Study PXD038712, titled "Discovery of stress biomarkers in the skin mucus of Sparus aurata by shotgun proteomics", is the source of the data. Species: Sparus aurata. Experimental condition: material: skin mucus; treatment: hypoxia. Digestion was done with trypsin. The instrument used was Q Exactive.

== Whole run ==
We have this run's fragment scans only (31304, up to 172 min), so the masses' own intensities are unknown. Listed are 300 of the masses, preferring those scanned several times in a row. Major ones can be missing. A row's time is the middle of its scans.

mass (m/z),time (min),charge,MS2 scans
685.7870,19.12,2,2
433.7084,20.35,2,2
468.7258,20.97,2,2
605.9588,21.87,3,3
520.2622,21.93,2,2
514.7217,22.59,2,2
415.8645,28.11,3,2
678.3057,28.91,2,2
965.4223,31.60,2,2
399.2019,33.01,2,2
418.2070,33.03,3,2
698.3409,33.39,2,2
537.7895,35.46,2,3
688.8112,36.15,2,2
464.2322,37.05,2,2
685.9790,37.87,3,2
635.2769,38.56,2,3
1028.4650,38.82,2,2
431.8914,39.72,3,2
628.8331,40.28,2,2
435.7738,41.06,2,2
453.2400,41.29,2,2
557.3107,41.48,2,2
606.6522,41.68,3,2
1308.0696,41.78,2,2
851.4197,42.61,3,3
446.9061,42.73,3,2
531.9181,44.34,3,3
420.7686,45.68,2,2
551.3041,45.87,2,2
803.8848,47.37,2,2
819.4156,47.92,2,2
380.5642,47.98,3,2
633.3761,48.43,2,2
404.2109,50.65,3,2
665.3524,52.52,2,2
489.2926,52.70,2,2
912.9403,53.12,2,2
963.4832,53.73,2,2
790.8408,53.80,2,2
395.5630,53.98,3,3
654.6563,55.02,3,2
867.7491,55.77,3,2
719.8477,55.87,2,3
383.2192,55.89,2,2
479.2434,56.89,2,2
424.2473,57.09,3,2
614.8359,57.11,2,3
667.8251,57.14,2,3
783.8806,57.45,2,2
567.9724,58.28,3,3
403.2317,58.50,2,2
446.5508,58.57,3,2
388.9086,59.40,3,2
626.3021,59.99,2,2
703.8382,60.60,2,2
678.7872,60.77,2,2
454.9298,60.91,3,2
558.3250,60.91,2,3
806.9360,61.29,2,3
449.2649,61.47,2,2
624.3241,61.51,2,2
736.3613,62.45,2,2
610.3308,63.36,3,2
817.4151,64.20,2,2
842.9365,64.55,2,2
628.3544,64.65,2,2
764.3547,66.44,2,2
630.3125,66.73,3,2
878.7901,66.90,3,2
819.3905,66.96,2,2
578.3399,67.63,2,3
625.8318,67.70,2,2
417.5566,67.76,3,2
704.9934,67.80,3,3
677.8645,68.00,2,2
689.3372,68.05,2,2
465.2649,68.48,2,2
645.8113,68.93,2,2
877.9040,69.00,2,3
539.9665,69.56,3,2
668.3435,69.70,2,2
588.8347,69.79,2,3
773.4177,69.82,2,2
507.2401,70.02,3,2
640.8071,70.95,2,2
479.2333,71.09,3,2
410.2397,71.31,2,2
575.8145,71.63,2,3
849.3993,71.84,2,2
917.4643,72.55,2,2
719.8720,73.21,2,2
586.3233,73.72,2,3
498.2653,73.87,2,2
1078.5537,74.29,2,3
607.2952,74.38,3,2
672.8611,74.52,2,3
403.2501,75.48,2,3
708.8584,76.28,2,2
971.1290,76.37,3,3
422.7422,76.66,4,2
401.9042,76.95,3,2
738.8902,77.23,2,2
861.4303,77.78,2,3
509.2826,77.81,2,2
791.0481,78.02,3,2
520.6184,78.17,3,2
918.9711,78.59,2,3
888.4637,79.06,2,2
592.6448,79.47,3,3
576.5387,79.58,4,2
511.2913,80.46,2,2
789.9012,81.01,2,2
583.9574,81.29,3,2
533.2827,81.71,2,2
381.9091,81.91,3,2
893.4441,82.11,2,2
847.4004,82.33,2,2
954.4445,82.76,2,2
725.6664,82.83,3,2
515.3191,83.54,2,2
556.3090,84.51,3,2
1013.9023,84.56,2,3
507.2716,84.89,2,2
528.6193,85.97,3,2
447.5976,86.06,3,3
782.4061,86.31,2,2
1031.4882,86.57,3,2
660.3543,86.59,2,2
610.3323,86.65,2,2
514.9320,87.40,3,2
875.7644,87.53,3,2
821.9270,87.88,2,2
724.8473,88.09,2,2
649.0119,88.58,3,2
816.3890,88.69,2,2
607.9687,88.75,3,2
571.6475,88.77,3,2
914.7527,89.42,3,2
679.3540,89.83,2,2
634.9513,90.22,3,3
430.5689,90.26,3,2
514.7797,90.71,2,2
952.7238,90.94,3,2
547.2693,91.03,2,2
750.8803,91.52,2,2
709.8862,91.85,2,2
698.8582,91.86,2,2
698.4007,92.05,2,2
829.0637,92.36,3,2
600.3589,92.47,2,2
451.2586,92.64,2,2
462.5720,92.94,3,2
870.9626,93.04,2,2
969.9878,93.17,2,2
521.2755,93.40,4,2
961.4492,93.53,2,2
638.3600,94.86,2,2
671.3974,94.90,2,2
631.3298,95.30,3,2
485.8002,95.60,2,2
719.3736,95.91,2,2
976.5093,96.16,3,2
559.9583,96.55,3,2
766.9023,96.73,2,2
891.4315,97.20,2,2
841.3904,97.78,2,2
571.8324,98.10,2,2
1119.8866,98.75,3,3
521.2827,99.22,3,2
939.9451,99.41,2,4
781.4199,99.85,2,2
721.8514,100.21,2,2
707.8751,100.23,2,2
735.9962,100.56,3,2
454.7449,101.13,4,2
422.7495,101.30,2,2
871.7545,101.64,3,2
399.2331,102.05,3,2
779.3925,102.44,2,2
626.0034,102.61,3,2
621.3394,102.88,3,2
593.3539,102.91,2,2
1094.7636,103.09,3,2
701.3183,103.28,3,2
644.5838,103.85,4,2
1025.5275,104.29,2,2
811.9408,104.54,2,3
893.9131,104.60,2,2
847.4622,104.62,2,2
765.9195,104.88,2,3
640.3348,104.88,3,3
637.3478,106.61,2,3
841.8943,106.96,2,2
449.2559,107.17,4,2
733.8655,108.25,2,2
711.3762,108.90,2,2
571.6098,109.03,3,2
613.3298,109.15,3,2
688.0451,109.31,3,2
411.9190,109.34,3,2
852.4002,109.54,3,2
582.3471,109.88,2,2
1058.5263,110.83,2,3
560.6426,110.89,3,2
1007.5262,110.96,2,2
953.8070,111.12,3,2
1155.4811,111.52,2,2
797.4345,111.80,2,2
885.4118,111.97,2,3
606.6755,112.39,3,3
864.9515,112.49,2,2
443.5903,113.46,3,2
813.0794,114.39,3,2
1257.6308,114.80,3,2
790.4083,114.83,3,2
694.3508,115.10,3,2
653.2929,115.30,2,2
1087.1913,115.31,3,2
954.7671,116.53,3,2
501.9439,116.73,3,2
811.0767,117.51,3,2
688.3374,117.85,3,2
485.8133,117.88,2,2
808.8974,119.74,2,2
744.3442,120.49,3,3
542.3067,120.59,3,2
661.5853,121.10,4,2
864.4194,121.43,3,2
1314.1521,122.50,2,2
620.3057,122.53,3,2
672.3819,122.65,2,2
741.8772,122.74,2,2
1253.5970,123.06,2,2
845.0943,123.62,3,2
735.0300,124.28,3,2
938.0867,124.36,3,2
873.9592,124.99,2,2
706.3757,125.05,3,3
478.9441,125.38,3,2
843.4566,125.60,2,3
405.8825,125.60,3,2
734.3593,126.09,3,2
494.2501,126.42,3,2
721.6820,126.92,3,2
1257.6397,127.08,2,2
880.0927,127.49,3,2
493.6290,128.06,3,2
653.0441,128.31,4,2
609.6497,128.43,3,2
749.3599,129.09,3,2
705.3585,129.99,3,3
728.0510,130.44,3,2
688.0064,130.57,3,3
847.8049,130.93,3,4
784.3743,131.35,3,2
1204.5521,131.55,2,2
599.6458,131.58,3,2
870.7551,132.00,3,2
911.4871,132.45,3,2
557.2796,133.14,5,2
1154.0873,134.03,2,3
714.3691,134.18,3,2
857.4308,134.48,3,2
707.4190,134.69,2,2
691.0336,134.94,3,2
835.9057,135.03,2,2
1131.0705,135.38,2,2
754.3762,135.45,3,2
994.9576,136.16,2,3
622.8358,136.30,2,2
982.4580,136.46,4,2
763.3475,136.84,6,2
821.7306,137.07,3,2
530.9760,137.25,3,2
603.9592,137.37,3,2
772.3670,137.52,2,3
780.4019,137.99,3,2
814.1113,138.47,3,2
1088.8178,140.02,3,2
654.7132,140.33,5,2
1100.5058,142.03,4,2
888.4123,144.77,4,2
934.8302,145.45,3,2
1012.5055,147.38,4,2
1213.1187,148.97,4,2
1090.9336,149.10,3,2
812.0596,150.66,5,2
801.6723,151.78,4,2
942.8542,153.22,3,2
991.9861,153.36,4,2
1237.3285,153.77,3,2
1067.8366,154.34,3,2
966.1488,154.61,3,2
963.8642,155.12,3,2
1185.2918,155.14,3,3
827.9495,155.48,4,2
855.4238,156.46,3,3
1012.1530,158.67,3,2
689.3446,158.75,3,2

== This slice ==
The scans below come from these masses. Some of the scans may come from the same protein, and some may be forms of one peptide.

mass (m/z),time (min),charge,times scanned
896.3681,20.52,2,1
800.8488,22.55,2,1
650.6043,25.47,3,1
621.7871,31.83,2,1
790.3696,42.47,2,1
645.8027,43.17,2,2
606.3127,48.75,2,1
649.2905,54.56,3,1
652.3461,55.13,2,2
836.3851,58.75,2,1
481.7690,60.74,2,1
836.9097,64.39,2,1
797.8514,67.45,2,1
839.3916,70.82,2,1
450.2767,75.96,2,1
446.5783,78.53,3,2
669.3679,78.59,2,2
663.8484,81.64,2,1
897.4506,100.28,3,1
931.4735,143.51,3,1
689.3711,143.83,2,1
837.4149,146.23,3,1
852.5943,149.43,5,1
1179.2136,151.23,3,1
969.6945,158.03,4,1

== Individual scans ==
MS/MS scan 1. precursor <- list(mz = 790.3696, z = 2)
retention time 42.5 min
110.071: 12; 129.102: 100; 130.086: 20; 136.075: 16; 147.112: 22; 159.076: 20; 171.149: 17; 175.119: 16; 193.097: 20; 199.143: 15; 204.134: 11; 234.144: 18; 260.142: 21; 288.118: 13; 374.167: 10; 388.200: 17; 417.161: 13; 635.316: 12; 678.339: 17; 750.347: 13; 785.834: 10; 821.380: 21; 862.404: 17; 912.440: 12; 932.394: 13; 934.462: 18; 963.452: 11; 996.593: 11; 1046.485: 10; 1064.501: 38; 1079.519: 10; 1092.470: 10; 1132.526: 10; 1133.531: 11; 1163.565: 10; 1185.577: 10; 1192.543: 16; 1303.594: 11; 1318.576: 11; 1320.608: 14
Peptide candidates:
1. MKQEELADC(cam)LQSK | 0.90
Fragment matches: 147.112 = y1, 234.144 = y2, 635.316 = y5, 750.347 = y6, 821.380 = y7, 934.462 = y8, 1192.543 = y10, 1320.608 = y11, 260.142 = b2, 388.200 = b3, 129.102 = y1-H2O, 130.086 = y1-NH3, 1046.485 = y9-NH3

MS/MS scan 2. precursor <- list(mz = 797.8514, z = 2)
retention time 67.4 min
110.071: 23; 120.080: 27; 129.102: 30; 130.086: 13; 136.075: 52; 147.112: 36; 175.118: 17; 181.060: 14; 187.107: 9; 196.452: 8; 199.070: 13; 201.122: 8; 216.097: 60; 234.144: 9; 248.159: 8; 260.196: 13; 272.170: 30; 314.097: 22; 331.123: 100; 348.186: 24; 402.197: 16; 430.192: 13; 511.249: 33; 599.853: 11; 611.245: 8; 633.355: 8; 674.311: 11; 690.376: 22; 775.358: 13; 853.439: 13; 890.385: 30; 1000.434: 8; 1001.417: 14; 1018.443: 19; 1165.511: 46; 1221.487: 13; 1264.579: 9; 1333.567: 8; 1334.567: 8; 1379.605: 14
Peptide candidates:
1. SQDVFQDTYYNSK | 0.99
Fragment matches: 147.112 = y1, 234.144 = y2, 348.186 = y3, 511.249 = y4, 674.311 = y5, 775.358 = y6, 890.385 = y7, 1018.443 = y8, 1165.511 = y9, 1264.579 = y10, 1379.605 = y11, 216.097 = b2, 331.123 = b3, 430.192 = b4, 129.102 = y1-H2O, 130.086 = y1-NH3, 1000.434 = y8-H2O, 1001.417 = y8-NH3, 199.070 = b2-NH3, 314.097 = b3-NH3, 402.197 = a4, 120.080 = Imm-F, 136.075 = Imm-Y

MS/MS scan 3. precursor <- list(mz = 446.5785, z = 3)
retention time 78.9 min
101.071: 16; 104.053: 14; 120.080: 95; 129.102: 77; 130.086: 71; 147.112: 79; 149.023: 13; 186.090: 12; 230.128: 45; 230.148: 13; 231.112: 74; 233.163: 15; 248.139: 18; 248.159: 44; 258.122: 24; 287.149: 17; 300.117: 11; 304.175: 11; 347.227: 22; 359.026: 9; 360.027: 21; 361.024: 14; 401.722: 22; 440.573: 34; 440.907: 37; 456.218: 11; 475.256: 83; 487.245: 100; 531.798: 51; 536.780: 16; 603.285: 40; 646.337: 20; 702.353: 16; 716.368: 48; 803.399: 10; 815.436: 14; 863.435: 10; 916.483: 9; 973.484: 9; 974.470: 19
Peptide candidates:
1. QFLFRPSDVTK | 0.99
Fragment matches: 147.112 = y1, 248.159 = y2, 347.227 = y3, 646.337 = y6, 401.722 = y7^2, 475.256 = y8^2, 531.798 = y9^2, 129.102 = y1-H2O, 130.086 = y1-NH3, 230.148 = y2-H2O, 258.122 = b2-H2O, 973.484 = b8-H2O, 974.470 = b8-NH3, 487.245 = b8-H2O^2, 536.780 = b9-H2O^2, 101.071 = a1, 248.139 = a2, 440.573 = prec-H2O^3, 300.117 = internal PSD, 304.175 = internal FR, 456.218 = internal RPSD, 120.080 = Imm-F, 440.907 = prec-H2O^3+i

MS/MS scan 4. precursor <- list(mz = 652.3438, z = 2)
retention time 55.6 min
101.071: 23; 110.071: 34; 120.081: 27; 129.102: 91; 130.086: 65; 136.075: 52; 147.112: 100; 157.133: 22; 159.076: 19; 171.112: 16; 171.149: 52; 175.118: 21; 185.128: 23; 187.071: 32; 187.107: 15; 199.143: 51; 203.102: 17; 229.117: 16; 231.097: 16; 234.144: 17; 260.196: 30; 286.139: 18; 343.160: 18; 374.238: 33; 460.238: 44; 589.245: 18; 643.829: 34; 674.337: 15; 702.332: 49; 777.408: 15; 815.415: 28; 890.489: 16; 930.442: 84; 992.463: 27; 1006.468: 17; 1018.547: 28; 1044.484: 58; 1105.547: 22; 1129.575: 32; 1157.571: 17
Peptide candidates:
1. DAVGAIQNSTSIK | 0.90
Fragment matches: 147.112 = y1, 260.196 = y2, 777.408 = y7, 890.489 = y8, 1018.547 = y10, 187.071 = b2, 286.139 = b3, 343.160 = b4, 1044.484 = b11, 1157.571 = b12, 129.102 = y1-H2O, 130.086 = y1-NH3, 159.076 = a2, 1129.575 = a12, 643.829 = prec-NH3^2, 101.071 = Imm-Q
Probable co-eluting peptide: RTC(cam)GNILDNLK (2+), giving 374.238 = y3, 589.245 = b5, 702.332 = b6, 815.415 = b7, 930.442 = b8

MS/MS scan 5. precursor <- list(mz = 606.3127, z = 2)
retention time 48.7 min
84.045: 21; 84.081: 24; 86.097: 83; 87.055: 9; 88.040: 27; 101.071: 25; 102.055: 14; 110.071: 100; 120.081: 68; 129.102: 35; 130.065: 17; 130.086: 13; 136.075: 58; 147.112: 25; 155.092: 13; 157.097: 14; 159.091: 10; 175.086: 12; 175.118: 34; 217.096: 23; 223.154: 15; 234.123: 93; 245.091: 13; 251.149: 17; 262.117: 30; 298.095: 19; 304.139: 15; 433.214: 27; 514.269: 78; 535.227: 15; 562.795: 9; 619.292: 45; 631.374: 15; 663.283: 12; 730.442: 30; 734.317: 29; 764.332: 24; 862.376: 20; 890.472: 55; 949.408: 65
Peptide candidates:
1. SPHC(cam)VLETLR | 0.50
2. SPHC(cam)VLETIR | 0.50
Leucine and isoleucine cannot be told apart here.
Fragment matches for the leading candidate: 175.118 = y1, 631.374 = y5, 730.442 = y6, 890.472 = y7, 514.269 = y8^2, 562.795 = y9^2, 304.139 = b3-H2O, 157.097 = a2, 84.045 = Imm-E-H2O, 86.097 = Imm-L/I, 102.055 = Imm-E, 110.071 = Imm-H
Probable co-eluting peptide: NFSQDWSNGR (2+), giving 262.117 = b2, 433.214 = y4, 619.292 = y5, 734.317 = y6, 862.376 = y7, 949.408 = y8

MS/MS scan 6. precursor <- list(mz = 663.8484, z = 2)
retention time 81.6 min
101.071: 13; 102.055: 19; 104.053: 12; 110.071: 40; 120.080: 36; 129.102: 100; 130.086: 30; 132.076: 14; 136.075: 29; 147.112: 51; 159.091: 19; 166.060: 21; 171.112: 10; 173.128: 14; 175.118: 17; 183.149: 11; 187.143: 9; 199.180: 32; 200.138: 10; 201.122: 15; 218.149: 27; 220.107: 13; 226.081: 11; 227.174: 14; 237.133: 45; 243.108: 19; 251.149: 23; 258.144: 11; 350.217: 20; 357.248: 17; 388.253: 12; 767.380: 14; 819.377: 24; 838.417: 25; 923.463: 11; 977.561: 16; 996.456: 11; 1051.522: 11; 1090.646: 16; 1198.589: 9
Peptide candidates:
1. KFQC(cam)VFEGIAK | 0.99
Fragment matches: 147.112 = y1, 218.149 = y2, 388.253 = y4, 923.463 = y8, 1051.522 = y9, 1198.589 = y10, 996.456 = b8, 129.102 = y1-H2O, 130.086 = y1-NH3, 200.138 = y2-H2O, 201.122 = y2-NH3, 101.071 = Imm-Q, 102.055 = Imm-E, 120.080 = Imm-F

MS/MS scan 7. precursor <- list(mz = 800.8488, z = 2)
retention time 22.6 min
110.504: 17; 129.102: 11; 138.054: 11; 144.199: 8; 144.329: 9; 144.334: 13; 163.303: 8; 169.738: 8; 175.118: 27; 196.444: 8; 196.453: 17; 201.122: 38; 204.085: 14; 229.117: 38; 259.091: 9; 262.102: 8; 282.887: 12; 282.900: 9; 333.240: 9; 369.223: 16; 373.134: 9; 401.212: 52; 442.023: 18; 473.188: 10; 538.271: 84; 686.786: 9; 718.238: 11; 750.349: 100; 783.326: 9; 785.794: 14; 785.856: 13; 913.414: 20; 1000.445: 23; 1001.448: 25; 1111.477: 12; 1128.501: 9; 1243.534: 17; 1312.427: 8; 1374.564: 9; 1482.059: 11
Peptide candidates:
1. VEEDQSYPDHPER | 0.99
Fragment matches: 175.118 = y1, 401.212 = y3, 538.271 = y4, 750.349 = y6, 913.414 = y7, 1000.445 = y8, 1128.501 = y9, 1243.534 = y10, 686.786 = y11^2, 229.117 = b2, 473.188 = b4, 1111.477 = y9-NH3, 201.122 = a2, 259.091 = internal EE, 373.134 = internal EDQ, 1001.448 = y8+i

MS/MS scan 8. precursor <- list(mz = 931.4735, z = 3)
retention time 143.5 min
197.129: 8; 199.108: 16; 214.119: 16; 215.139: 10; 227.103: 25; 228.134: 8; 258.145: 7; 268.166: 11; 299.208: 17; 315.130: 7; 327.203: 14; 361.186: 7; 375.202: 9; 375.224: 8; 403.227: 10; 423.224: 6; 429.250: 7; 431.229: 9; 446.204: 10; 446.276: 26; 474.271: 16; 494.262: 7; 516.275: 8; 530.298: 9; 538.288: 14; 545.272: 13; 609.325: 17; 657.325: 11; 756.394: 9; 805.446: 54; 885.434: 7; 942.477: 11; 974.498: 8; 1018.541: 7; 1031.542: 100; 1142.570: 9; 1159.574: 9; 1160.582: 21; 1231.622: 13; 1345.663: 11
Peptide candidates:
1. GVGLFPSNFVTTNLNAEPEPVAYVEK | 0.90
Fragment matches: 375.224 = y3, 538.288 = y4, 609.325 = y5, 805.446 = y7, 403.227 = y7^2, 1031.542 = y9, 516.275 = y9^2, 1160.582 = y10, 1231.622 = y11, 1345.663 = y12, 214.119 = b3, 327.203 = b4, 474.271 = b5, 1018.541 = b10, 258.145 = y2-H2O, 1142.570 = y10-H2O, 299.208 = a4, 446.276 = a5, 197.129 = internal PV, 199.108 = internal EP-CO, 227.103 = internal EP, 228.134 = internal NL, 268.166 = internal PVA, 315.130 = internal NAE, 361.186 = internal NFV, 423.224 = internal PEPV, 431.229 = internal PVAY, 446.204 = internal FPSN, 494.262 = internal PEPVA, 530.298 = internal PVAYV, 545.272 = internal PSNFV, 657.325 = internal PEPVAY

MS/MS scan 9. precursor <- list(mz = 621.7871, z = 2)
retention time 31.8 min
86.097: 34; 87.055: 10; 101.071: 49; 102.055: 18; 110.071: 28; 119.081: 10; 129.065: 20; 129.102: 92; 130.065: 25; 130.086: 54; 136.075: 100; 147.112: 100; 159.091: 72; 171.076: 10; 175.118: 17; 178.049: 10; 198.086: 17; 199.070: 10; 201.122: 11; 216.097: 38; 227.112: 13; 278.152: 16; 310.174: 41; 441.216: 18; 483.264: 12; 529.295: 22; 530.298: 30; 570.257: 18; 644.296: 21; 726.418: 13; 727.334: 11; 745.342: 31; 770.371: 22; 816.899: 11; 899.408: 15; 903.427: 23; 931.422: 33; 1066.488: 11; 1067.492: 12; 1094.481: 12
Peptide candidates:
1. TNQETVEYMK | 0.99
Fragment matches: 147.112 = y1, 278.152 = y2, 441.216 = y3, 570.257 = y4, 770.371 = y6, 899.408 = y7, 216.097 = b2, 129.102 = y1-H2O, 130.086 = y1-NH3, 198.086 = b2-H2O, 199.070 = b2-NH3, 87.055 = Imm-N, 101.071 = Imm-Q, 102.055 = Imm-E, 136.075 = Imm-Y

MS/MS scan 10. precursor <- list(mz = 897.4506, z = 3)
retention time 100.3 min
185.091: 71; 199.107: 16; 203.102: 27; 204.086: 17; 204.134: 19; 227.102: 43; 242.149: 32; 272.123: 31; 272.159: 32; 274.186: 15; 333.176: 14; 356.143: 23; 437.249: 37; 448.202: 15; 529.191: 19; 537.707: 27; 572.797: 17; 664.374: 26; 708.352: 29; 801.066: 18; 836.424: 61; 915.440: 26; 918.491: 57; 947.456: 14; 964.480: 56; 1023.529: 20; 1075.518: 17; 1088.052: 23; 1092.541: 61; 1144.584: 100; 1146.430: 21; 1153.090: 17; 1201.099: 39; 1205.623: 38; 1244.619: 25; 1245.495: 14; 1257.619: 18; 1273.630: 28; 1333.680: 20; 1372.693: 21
Peptide candidates:
1. TTSPEETTIETKVEPEPIFIDEGK | 0.99
Fragment matches: 204.134 = y2, 333.176 = y3, 448.202 = y4, 708.352 = y6, 918.491 = y8, 1144.584 = y10, 572.797 = y10^2, 1273.630 = y11, 1372.693 = y12, 1023.529 = y18^2, 1088.052 = y19^2, 1201.099 = y21^2, 801.066 = y21^3, 1244.619 = y22^2, 203.102 = b2, 185.091 = b2-H2O, 272.123 = b3-H2O, 199.107 = internal PE-CO, 227.102 = internal PE, 356.143 = internal PEE
Probable co-eluting peptide: TGSDNADNGGNAAVLQLQQGDQVYVR (3+), giving 274.186 = y2, 437.249 = y3, 664.374 = y5, 836.424 = y7, 964.480 = y8, 1092.541 = y9, 1205.623 = y10, 1333.680 = y11

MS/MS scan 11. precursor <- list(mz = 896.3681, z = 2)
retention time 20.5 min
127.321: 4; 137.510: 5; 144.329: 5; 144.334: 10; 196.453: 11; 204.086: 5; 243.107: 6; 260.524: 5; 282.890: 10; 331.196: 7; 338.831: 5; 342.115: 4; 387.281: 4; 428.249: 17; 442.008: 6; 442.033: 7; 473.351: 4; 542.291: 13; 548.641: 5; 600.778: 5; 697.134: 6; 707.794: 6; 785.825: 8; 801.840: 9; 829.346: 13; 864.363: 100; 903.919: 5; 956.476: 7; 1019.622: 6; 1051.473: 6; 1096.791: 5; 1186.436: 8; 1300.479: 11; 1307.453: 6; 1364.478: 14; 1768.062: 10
Peptide candidates:
1. (ac)-M(ox)NQC(cam)EDREEGGPPSK | 0.99
Fragment matches: 331.196 = y3, 428.249 = y4, 542.291 = y6, 956.476 = y9, 600.778 = y11^2, 801.840 = y14^2, 1307.453 = b10, 1364.478 = b11, 1186.436 = b9-CH4SO, 1300.479 = b11-CH4SO, 864.363 = prec-CH4SO^2

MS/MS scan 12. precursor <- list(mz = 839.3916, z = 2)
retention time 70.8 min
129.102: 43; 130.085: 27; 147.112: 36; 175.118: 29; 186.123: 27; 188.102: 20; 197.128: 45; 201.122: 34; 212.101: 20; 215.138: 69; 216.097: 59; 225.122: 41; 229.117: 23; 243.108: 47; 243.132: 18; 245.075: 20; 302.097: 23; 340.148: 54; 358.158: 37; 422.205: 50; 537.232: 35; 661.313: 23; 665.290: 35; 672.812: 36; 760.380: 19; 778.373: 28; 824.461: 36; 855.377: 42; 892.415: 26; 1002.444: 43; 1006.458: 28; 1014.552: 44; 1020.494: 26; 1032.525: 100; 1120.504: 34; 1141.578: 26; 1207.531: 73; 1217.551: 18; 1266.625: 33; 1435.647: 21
Peptide candidates:
1. ELDLSNNNLQDSGMK | 0.99
Fragment matches: 147.112 = y1, 422.205 = y4, 537.232 = y5, 665.290 = y6, 778.373 = y7, 892.415 = y8, 1006.458 = y9, 1120.504 = y10, 1207.531 = y11, 1435.647 = y13, 243.132 = b2, 358.158 = b3, 129.102 = y1-H2O, 130.085 = y1-NH3, 225.122 = b2-H2O, 340.148 = b3-H2O, 215.138 = a2, 201.122 = internal LS, 229.117 = internal LD

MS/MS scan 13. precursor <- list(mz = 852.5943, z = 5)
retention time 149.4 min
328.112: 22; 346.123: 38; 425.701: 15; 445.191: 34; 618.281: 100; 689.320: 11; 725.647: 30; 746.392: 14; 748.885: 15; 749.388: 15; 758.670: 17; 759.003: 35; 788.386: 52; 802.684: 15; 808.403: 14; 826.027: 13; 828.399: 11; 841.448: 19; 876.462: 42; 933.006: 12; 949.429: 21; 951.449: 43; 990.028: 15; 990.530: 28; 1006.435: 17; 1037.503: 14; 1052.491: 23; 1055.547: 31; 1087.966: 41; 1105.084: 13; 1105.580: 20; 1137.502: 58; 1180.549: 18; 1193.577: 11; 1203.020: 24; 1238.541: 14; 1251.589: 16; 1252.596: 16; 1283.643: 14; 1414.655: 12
Peptide candidates:
1. RC(cam)PHALDFSTSNELHMDYVMAAANLYAQTYGLPGSSDR | 0.90
Fragment matches: 618.281 = y6, 788.386 = y8, 951.449 = y9, 1052.491 = y10, 1180.549 = y11, 1251.589 = y12, 1414.655 = y13, 425.701 = b7^2, 1006.435 = b17^2, 1087.966 = b18^2, 725.647 = b18^3, 1137.502 = b19^2, 758.670 = b19^3, 1203.020 = b20^2, 1238.541 = b21^2, 826.027 = b21^3, 759.003 = b19^3+i, 1252.596 = y12+i

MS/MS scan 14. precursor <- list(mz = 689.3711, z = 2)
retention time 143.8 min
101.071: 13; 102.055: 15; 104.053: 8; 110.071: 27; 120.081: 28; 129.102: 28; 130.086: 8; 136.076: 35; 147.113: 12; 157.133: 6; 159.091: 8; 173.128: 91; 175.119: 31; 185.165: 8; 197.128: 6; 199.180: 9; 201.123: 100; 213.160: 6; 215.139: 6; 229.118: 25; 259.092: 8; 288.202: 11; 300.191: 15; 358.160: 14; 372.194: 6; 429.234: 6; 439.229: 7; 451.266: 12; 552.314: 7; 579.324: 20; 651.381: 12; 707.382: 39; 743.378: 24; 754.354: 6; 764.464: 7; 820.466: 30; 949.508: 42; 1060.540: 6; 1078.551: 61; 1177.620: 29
Peptide candidates:
1. SLVEEIQQYLR | 0.99
Fragment matches: 175.119 = y1, 288.202 = y2, 451.266 = y3, 579.324 = y4, 707.382 = y5, 820.466 = y6, 949.508 = y7, 1078.551 = y8, 1177.620 = y9, 201.123 = b2, 300.191 = b3, 429.234 = b4, 1060.540 = y8-H2O, 173.128 = a2, 185.165 = internal LV-CO, 213.160 = internal LV, 229.118 = internal VE, 259.092 = internal EE, 358.160 = internal VEE, 101.071 = Imm-Q, 102.055 = Imm-E, 136.076 = Imm-Y

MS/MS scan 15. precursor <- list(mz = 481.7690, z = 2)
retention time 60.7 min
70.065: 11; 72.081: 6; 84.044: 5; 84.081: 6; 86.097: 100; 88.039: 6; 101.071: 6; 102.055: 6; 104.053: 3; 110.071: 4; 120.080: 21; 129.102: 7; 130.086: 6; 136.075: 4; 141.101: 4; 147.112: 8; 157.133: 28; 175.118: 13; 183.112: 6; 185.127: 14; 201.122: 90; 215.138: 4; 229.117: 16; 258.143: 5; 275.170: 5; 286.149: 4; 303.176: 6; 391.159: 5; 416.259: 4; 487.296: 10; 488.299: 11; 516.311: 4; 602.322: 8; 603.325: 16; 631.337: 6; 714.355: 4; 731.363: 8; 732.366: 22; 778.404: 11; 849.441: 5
Peptide candidates:
1. LAFDQLQK | 0.99
Fragment matches: 147.112 = y1, 275.170 = y2, 516.311 = y4, 631.337 = y5, 778.404 = y6, 849.441 = y7, 185.127 = b2, 129.102 = y1-H2O, 130.086 = y1-NH3, 258.143 = y2-NH3, 157.133 = a2, 391.159 = internal FDQ, 84.044 = Imm-Q-NH3, 84.081 = Imm-K-NH3, 86.097 = Imm-L/I, 88.039 = Imm-D, 101.071 = Imm-Q, 120.080 = Imm-F
Probable co-eluting peptide: DLEDALQR (2+), giving 175.118 = y1, 229.117 = b2, 303.176 = y2, 416.259 = y3, 487.296 = y4, 602.322 = y5, 731.363 = y6

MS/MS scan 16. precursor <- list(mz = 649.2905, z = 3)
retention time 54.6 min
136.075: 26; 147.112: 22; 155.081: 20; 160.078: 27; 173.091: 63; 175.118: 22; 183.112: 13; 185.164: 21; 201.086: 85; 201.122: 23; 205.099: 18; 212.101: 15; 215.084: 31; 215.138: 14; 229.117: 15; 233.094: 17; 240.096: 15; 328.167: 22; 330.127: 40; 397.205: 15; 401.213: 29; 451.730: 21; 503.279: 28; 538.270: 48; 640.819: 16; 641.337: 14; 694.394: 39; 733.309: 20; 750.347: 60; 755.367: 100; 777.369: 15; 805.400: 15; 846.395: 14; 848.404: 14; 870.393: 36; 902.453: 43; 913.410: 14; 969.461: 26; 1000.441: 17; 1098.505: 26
Relative to scan 7, the neutral mass is about 345.17 Da heavier. Recurring here: scan 7's y1, y3, y4, y6, y7 and y8.
Peptide candidates:
1. MTLVEEDQSYPDHPER | 0.90
Fragment matches: 175.118 = y1, 401.213 = y3, 538.270 = y4, 750.347 = y6, 913.410 = y7, 1000.441 = y8, 233.094 = b2, 215.084 = b2-H2O, 328.167 = b3-H2O, 205.099 = a2, 136.075 = Imm-Y

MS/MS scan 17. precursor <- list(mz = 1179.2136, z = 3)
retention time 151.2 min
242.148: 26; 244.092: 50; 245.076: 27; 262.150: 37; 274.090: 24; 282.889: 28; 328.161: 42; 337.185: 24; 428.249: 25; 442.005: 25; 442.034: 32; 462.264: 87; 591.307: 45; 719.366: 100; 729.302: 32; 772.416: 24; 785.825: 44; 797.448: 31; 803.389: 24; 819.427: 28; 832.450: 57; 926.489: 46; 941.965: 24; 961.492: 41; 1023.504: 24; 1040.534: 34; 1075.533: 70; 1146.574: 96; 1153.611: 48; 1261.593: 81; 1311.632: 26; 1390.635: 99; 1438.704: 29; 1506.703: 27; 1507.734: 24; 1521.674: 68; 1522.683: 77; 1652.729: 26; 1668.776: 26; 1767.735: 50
Peptide candidates: unknown

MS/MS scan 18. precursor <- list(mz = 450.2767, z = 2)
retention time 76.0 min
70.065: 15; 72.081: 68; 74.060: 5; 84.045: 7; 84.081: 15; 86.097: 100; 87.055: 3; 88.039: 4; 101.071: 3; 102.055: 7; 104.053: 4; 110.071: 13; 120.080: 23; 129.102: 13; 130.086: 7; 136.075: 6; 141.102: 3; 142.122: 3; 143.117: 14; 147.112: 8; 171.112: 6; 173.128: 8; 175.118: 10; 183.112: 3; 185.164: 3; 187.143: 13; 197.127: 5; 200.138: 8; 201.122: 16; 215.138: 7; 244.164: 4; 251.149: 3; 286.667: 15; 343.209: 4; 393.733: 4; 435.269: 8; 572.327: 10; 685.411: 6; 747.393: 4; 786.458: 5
Peptide candidates:
1. ITLHFLR | 0.99
Fragment matches: 175.118 = y1, 435.269 = y3, 572.327 = y4, 286.667 = y4^2, 685.411 = y5, 343.209 = y5^2, 786.458 = y6, 393.733 = y6^2, 215.138 = b2, 197.127 = b2-H2O, 187.143 = a2, 251.149 = internal LH, 74.060 = Imm-T, 86.097 = Imm-L/I, 110.071 = Imm-H, 120.080 = Imm-F

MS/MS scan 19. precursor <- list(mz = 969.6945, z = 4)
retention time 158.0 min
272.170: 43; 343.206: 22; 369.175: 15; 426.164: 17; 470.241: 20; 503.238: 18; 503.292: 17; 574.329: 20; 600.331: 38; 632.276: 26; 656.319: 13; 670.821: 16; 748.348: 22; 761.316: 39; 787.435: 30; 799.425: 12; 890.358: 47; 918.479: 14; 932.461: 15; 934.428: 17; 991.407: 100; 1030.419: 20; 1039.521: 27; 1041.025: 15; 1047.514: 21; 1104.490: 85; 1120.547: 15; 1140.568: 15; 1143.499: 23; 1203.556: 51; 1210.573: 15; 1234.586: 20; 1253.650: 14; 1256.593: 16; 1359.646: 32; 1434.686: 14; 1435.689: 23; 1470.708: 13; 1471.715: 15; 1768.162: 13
Peptide candidates:
1. FMPIMQWLYFDALEC(cam)LAEEEGVVLTEEEC(cam)APR | 0.90
Fragment matches: 272.170 = y2, 343.206 = y3, 503.238 = y4, 632.276 = y5, 761.316 = y6, 890.358 = y7, 991.407 = y8, 1104.490 = y9, 1203.556 = y10, 1359.646 = y12, 748.348 = b6, 934.428 = b7, 1047.514 = b8, 1210.573 = b9, 426.164 = internal YFD, 470.241 = internal PIMQ, 656.319 = internal PIMQW

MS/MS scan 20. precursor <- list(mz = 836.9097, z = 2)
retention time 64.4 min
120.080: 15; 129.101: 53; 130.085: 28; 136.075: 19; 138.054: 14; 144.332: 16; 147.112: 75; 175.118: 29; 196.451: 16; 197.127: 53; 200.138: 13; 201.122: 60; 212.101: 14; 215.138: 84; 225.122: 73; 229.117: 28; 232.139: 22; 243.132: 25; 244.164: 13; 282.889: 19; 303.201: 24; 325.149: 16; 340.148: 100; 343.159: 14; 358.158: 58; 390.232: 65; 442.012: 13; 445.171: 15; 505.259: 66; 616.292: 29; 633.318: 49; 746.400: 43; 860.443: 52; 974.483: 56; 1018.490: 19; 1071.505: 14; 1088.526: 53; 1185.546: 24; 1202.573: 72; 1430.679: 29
Peptide candidates:
1. ELDLNNNNLQDSGVK | 0.70
2. ELDLGGNNNLQDSGVK | 0.30
More than one sequence is compatible with the scan.
Fragment matches for the leading candidate: 147.112 = y1, 303.201 = y3, 390.232 = y4, 505.259 = y5, 633.318 = y6, 746.400 = y7, 860.443 = y8, 974.483 = y9, 1088.526 = y10, 1202.573 = y11, 1430.679 = y13, 243.132 = b2, 358.158 = b3, 129.101 = y1-H2O, 130.085 = y1-NH3, 616.292 = y6-NH3, 1071.505 = y10-NH3, 1185.546 = y11-NH3, 225.122 = b2-H2O, 340.148 = b3-H2O, 215.138 = a2, 201.122 = internal LD-CO, 229.117 = internal LD, 343.159 = internal DLN

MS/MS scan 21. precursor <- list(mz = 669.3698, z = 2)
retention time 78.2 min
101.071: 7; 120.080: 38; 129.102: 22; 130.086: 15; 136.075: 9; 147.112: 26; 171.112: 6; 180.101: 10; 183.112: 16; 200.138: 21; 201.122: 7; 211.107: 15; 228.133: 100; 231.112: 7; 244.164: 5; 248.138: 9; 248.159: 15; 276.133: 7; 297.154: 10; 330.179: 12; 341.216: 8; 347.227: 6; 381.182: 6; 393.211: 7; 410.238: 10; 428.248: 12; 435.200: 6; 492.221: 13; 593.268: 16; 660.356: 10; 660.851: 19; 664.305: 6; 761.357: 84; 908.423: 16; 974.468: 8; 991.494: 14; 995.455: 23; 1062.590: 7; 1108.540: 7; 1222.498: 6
Same neutral mass as scan 3, at another charge. The peaks in common include that scan's y1, y2 and y3.
Peptide candidates:
1. QFLFRPSDVTK | 0.90
Fragment matches: 147.112 = y1, 248.159 = y2, 347.227 = y3, 1062.590 = y9, 276.133 = b2, 991.494 = b8, 129.102 = y1-H2O, 130.086 = y1-NH3, 393.211 = y7-NH3^2, 974.468 = b8-NH3, 101.071 = a1, 248.138 = a2, 660.356 = prec-H2O^2, 660.851 = prec-NH3^2, 120.080 = Imm-F

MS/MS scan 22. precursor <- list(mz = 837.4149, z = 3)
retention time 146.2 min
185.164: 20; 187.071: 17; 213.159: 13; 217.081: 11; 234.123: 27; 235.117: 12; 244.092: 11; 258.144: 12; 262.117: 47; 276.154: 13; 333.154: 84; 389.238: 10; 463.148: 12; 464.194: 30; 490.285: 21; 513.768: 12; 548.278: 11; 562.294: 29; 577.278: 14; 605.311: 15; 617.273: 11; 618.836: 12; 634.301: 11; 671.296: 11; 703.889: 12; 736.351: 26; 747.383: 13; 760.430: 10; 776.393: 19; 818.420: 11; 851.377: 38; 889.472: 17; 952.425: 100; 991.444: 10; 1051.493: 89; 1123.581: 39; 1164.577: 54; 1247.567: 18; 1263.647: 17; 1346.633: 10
Peptide candidates:
1. NFAMIGLAGGEGEVIVTDMDTIEK | 0.90
Fragment matches: 276.154 = y2, 389.238 = y3, 490.285 = y4, 605.311 = y5, 736.351 = y6, 851.377 = y7, 952.425 = y8, 1051.493 = y9, 1164.577 = y10, 1263.647 = y11, 262.117 = b2, 333.154 = b3, 464.194 = b4, 577.278 = b5, 634.301 = b6, 747.383 = b7, 818.420 = b8, 1247.567 = b13, 1346.633 = b14, 258.144 = y2-H2O, 617.273 = b6-NH3, 234.123 = a2, 185.164 = internal VI-CO, 187.071 = internal GE, 213.159 = internal VI, 217.081 = internal TD, 244.092 = internal GGE, 463.148 = internal TDMD

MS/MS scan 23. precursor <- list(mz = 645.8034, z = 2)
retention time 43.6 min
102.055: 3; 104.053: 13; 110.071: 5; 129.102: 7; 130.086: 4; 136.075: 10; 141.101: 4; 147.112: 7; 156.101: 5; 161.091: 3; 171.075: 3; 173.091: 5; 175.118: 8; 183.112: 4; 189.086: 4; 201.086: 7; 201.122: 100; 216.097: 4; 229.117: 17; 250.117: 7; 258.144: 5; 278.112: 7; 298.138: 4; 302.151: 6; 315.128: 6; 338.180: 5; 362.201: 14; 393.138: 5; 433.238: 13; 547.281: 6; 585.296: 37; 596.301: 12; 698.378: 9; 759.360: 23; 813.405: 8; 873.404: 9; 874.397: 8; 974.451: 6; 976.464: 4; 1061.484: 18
Peptide candidates:
1. AENYDIPPTDR | 0.95
Fragment matches: 175.118 = y1, 585.296 = y5, 698.378 = y6, 813.405 = y7, 976.464 = y8, 201.086 = b2, 315.128 = b3, 173.091 = a2, 393.138 = internal NYD, 102.055 = Imm-E, 136.075 = Imm-Y
Probable co-eluting peptide: DISTNYYASQK (2+), giving 147.112 = y1, 229.117 = b2, 362.201 = y3, 433.238 = y4, 596.301 = y5, 759.360 = y6, 873.404 = y7, 974.451 = y8, 1061.484 = y9

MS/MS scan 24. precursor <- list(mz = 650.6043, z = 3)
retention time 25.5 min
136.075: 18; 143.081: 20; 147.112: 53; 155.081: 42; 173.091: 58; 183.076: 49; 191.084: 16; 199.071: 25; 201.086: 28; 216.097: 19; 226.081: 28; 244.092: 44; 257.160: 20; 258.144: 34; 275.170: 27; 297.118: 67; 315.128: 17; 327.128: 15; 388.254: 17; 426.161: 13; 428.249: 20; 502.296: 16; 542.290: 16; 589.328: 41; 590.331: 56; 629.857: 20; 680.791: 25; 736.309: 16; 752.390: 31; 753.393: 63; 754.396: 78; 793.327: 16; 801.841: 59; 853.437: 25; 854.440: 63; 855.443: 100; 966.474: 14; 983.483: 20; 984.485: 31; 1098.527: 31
Against scan 11, this peptide measures about 158.07 Da heavier. Shared peaks include that scan's y4, y6 and y14^2.
Peptide candidates:
1. (ac)-SSMNQC(cam)EDREEGGPPSK | 0.90
Fragment matches: 147.112 = y1, 428.249 = y4, 542.290 = y6, 680.791 = y12^2, 801.841 = y14^2, 736.309 = y13-NH3^2, 793.327 = y14-NH3^2, 199.071 = b2-H2O

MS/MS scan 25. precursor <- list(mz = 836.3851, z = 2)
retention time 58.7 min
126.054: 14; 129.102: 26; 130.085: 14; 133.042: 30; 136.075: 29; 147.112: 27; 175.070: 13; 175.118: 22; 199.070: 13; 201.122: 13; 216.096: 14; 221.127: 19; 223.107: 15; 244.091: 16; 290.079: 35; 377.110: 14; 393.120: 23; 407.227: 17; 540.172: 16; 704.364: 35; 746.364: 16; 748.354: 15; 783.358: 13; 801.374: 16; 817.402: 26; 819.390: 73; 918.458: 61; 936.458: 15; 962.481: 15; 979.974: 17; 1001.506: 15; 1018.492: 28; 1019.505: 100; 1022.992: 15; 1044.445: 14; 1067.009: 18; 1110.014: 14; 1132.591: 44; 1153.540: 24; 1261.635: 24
Peptide candidates:
1. YSC(cam)ELTVDTNTVNR | 0.98
Fragment matches: 175.118 = y1, 704.364 = y6, 819.390 = y7, 918.458 = y8, 1019.505 = y9, 1132.591 = y10, 1261.635 = y11, 540.172 = b4, 801.374 = y7-H2O, 393.120 = b3-H2O, 223.107 = a2, 201.122 = internal TV, 216.096 = internal TN, 290.079 = internal C(cam)E, 377.110 = internal SC(cam)E, 133.042 = Imm-C(cam), 136.075 = Imm-Y

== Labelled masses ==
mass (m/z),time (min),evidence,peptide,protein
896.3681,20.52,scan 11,(ac)-M(ox)NQC(cam)EDREEGGPPSK,a variant or close relative of B30.2/SPRY domain-containing protein (A0A671XAB5)
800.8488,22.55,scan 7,VEEDQSYPDHPER,B30.2/SPRY domain-containing protein (A0A671XAB5)
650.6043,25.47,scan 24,(ac)-SSMNQC(cam)EDREEGGPPSK,a variant or close relative of B30.2/SPRY domain-containing protein (A0A671XAB5)
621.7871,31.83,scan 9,TNQETVEYMK,a variant or close relative of B30.2/SPRY domain-containing protein (A0A671XAB5)
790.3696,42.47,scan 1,MKQEELADC(cam)LQSK,a variant or close relative of B30.2/SPRY domain-containing protein (A0A671XAB5)
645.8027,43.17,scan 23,AENYDIPPTDR,uba1
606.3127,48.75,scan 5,SPHC(cam)VLETLR (I or L uncertain),B30.2/SPRY domain-containing protein (A0A671XAB5)
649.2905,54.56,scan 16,MTLVEEDQSYPDHPER,a variant or close relative of B30.2/SPRY domain-containing protein (A0A671XAB5)
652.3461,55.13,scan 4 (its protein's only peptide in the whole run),DAVGAIQNSTSIK,CUL4A (rests on one peptide)
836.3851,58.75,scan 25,YSC(cam)ELTVDTNTVNR,a variant or close relative of B30.2/SPRY domain-containing protein (A0A671XAB5)
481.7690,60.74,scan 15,LAFDQLQK,B30.2/SPRY domain-containing protein (A0A671XAB5)
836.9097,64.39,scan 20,ELDLNNNNLQDSGVK (uncertain),"a variant or close relative of B30.2/SPRY domain-containing protein (A0A671XAB5), if the peptide is right"
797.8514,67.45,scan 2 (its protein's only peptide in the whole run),SQDVFQDTYYNSK,ASMTL (rests on one peptide)
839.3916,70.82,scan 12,ELDLSNNNLQDSGMK,a variant or close relative of B30.2/SPRY domain-containing protein (A0A671XAB5)
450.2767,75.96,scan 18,ITLHFLR,B30.2/SPRY domain-containing protein (A0A671XAB5)
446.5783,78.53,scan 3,QFLFRPSDVTK,uba1
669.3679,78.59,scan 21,QFLFRPSDVTK,uba1
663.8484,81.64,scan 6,KFQC(cam)VFEGIAK,B30.2/SPRY domain-containing protein (A0A671XAB5)
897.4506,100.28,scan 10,TTSPEETTIETKVEPEPIFIDEGK,STAM2
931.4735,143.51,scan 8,GVGLFPSNFVTTNLNAEPEPVAYVEK,STAM2
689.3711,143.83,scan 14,SLVEEIQQYLR,B30.2/SPRY domain-containing protein (A0A671XAB5)
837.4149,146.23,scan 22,NFAMIGLAGGEGEVIVTDMDTIEK,uba1
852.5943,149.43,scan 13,RC(cam)PHALDFSTSNELHMDYVMAAANLYAQTYGLPGSSDR,uba1
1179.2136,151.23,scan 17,unknown,-
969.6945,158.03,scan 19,FMPIMQWLYFDALEC(cam)LAEEEGVVLTEEEC(cam)APR,uba1

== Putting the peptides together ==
- Scans 1, 5, 6, 7, 9, 11, 12, 14, 15, 16, 18, 24 and 25: 13 peptides of B30.2/SPRY domain-containing protein (A0A671XAB5) or of its close relatives. Scan 20 may belong here too.
- Scans 3, 13, 19, 21, 22 and 23: 5 peptides of E1 ubiquitin-activating enzyme (uba1, A0A671UQN0). These scans cover residues 450-481, 520-543, 549-559, 780-817 and 902-912 of its 1090 residues.
- Scans 8 and 10: 2 peptides of Signal transducing adaptor molecule (SH3 domain and ITAM motif) 2 (STAM2, A0A671X2G9). These scans cover residues 249-298 of its 511 residues.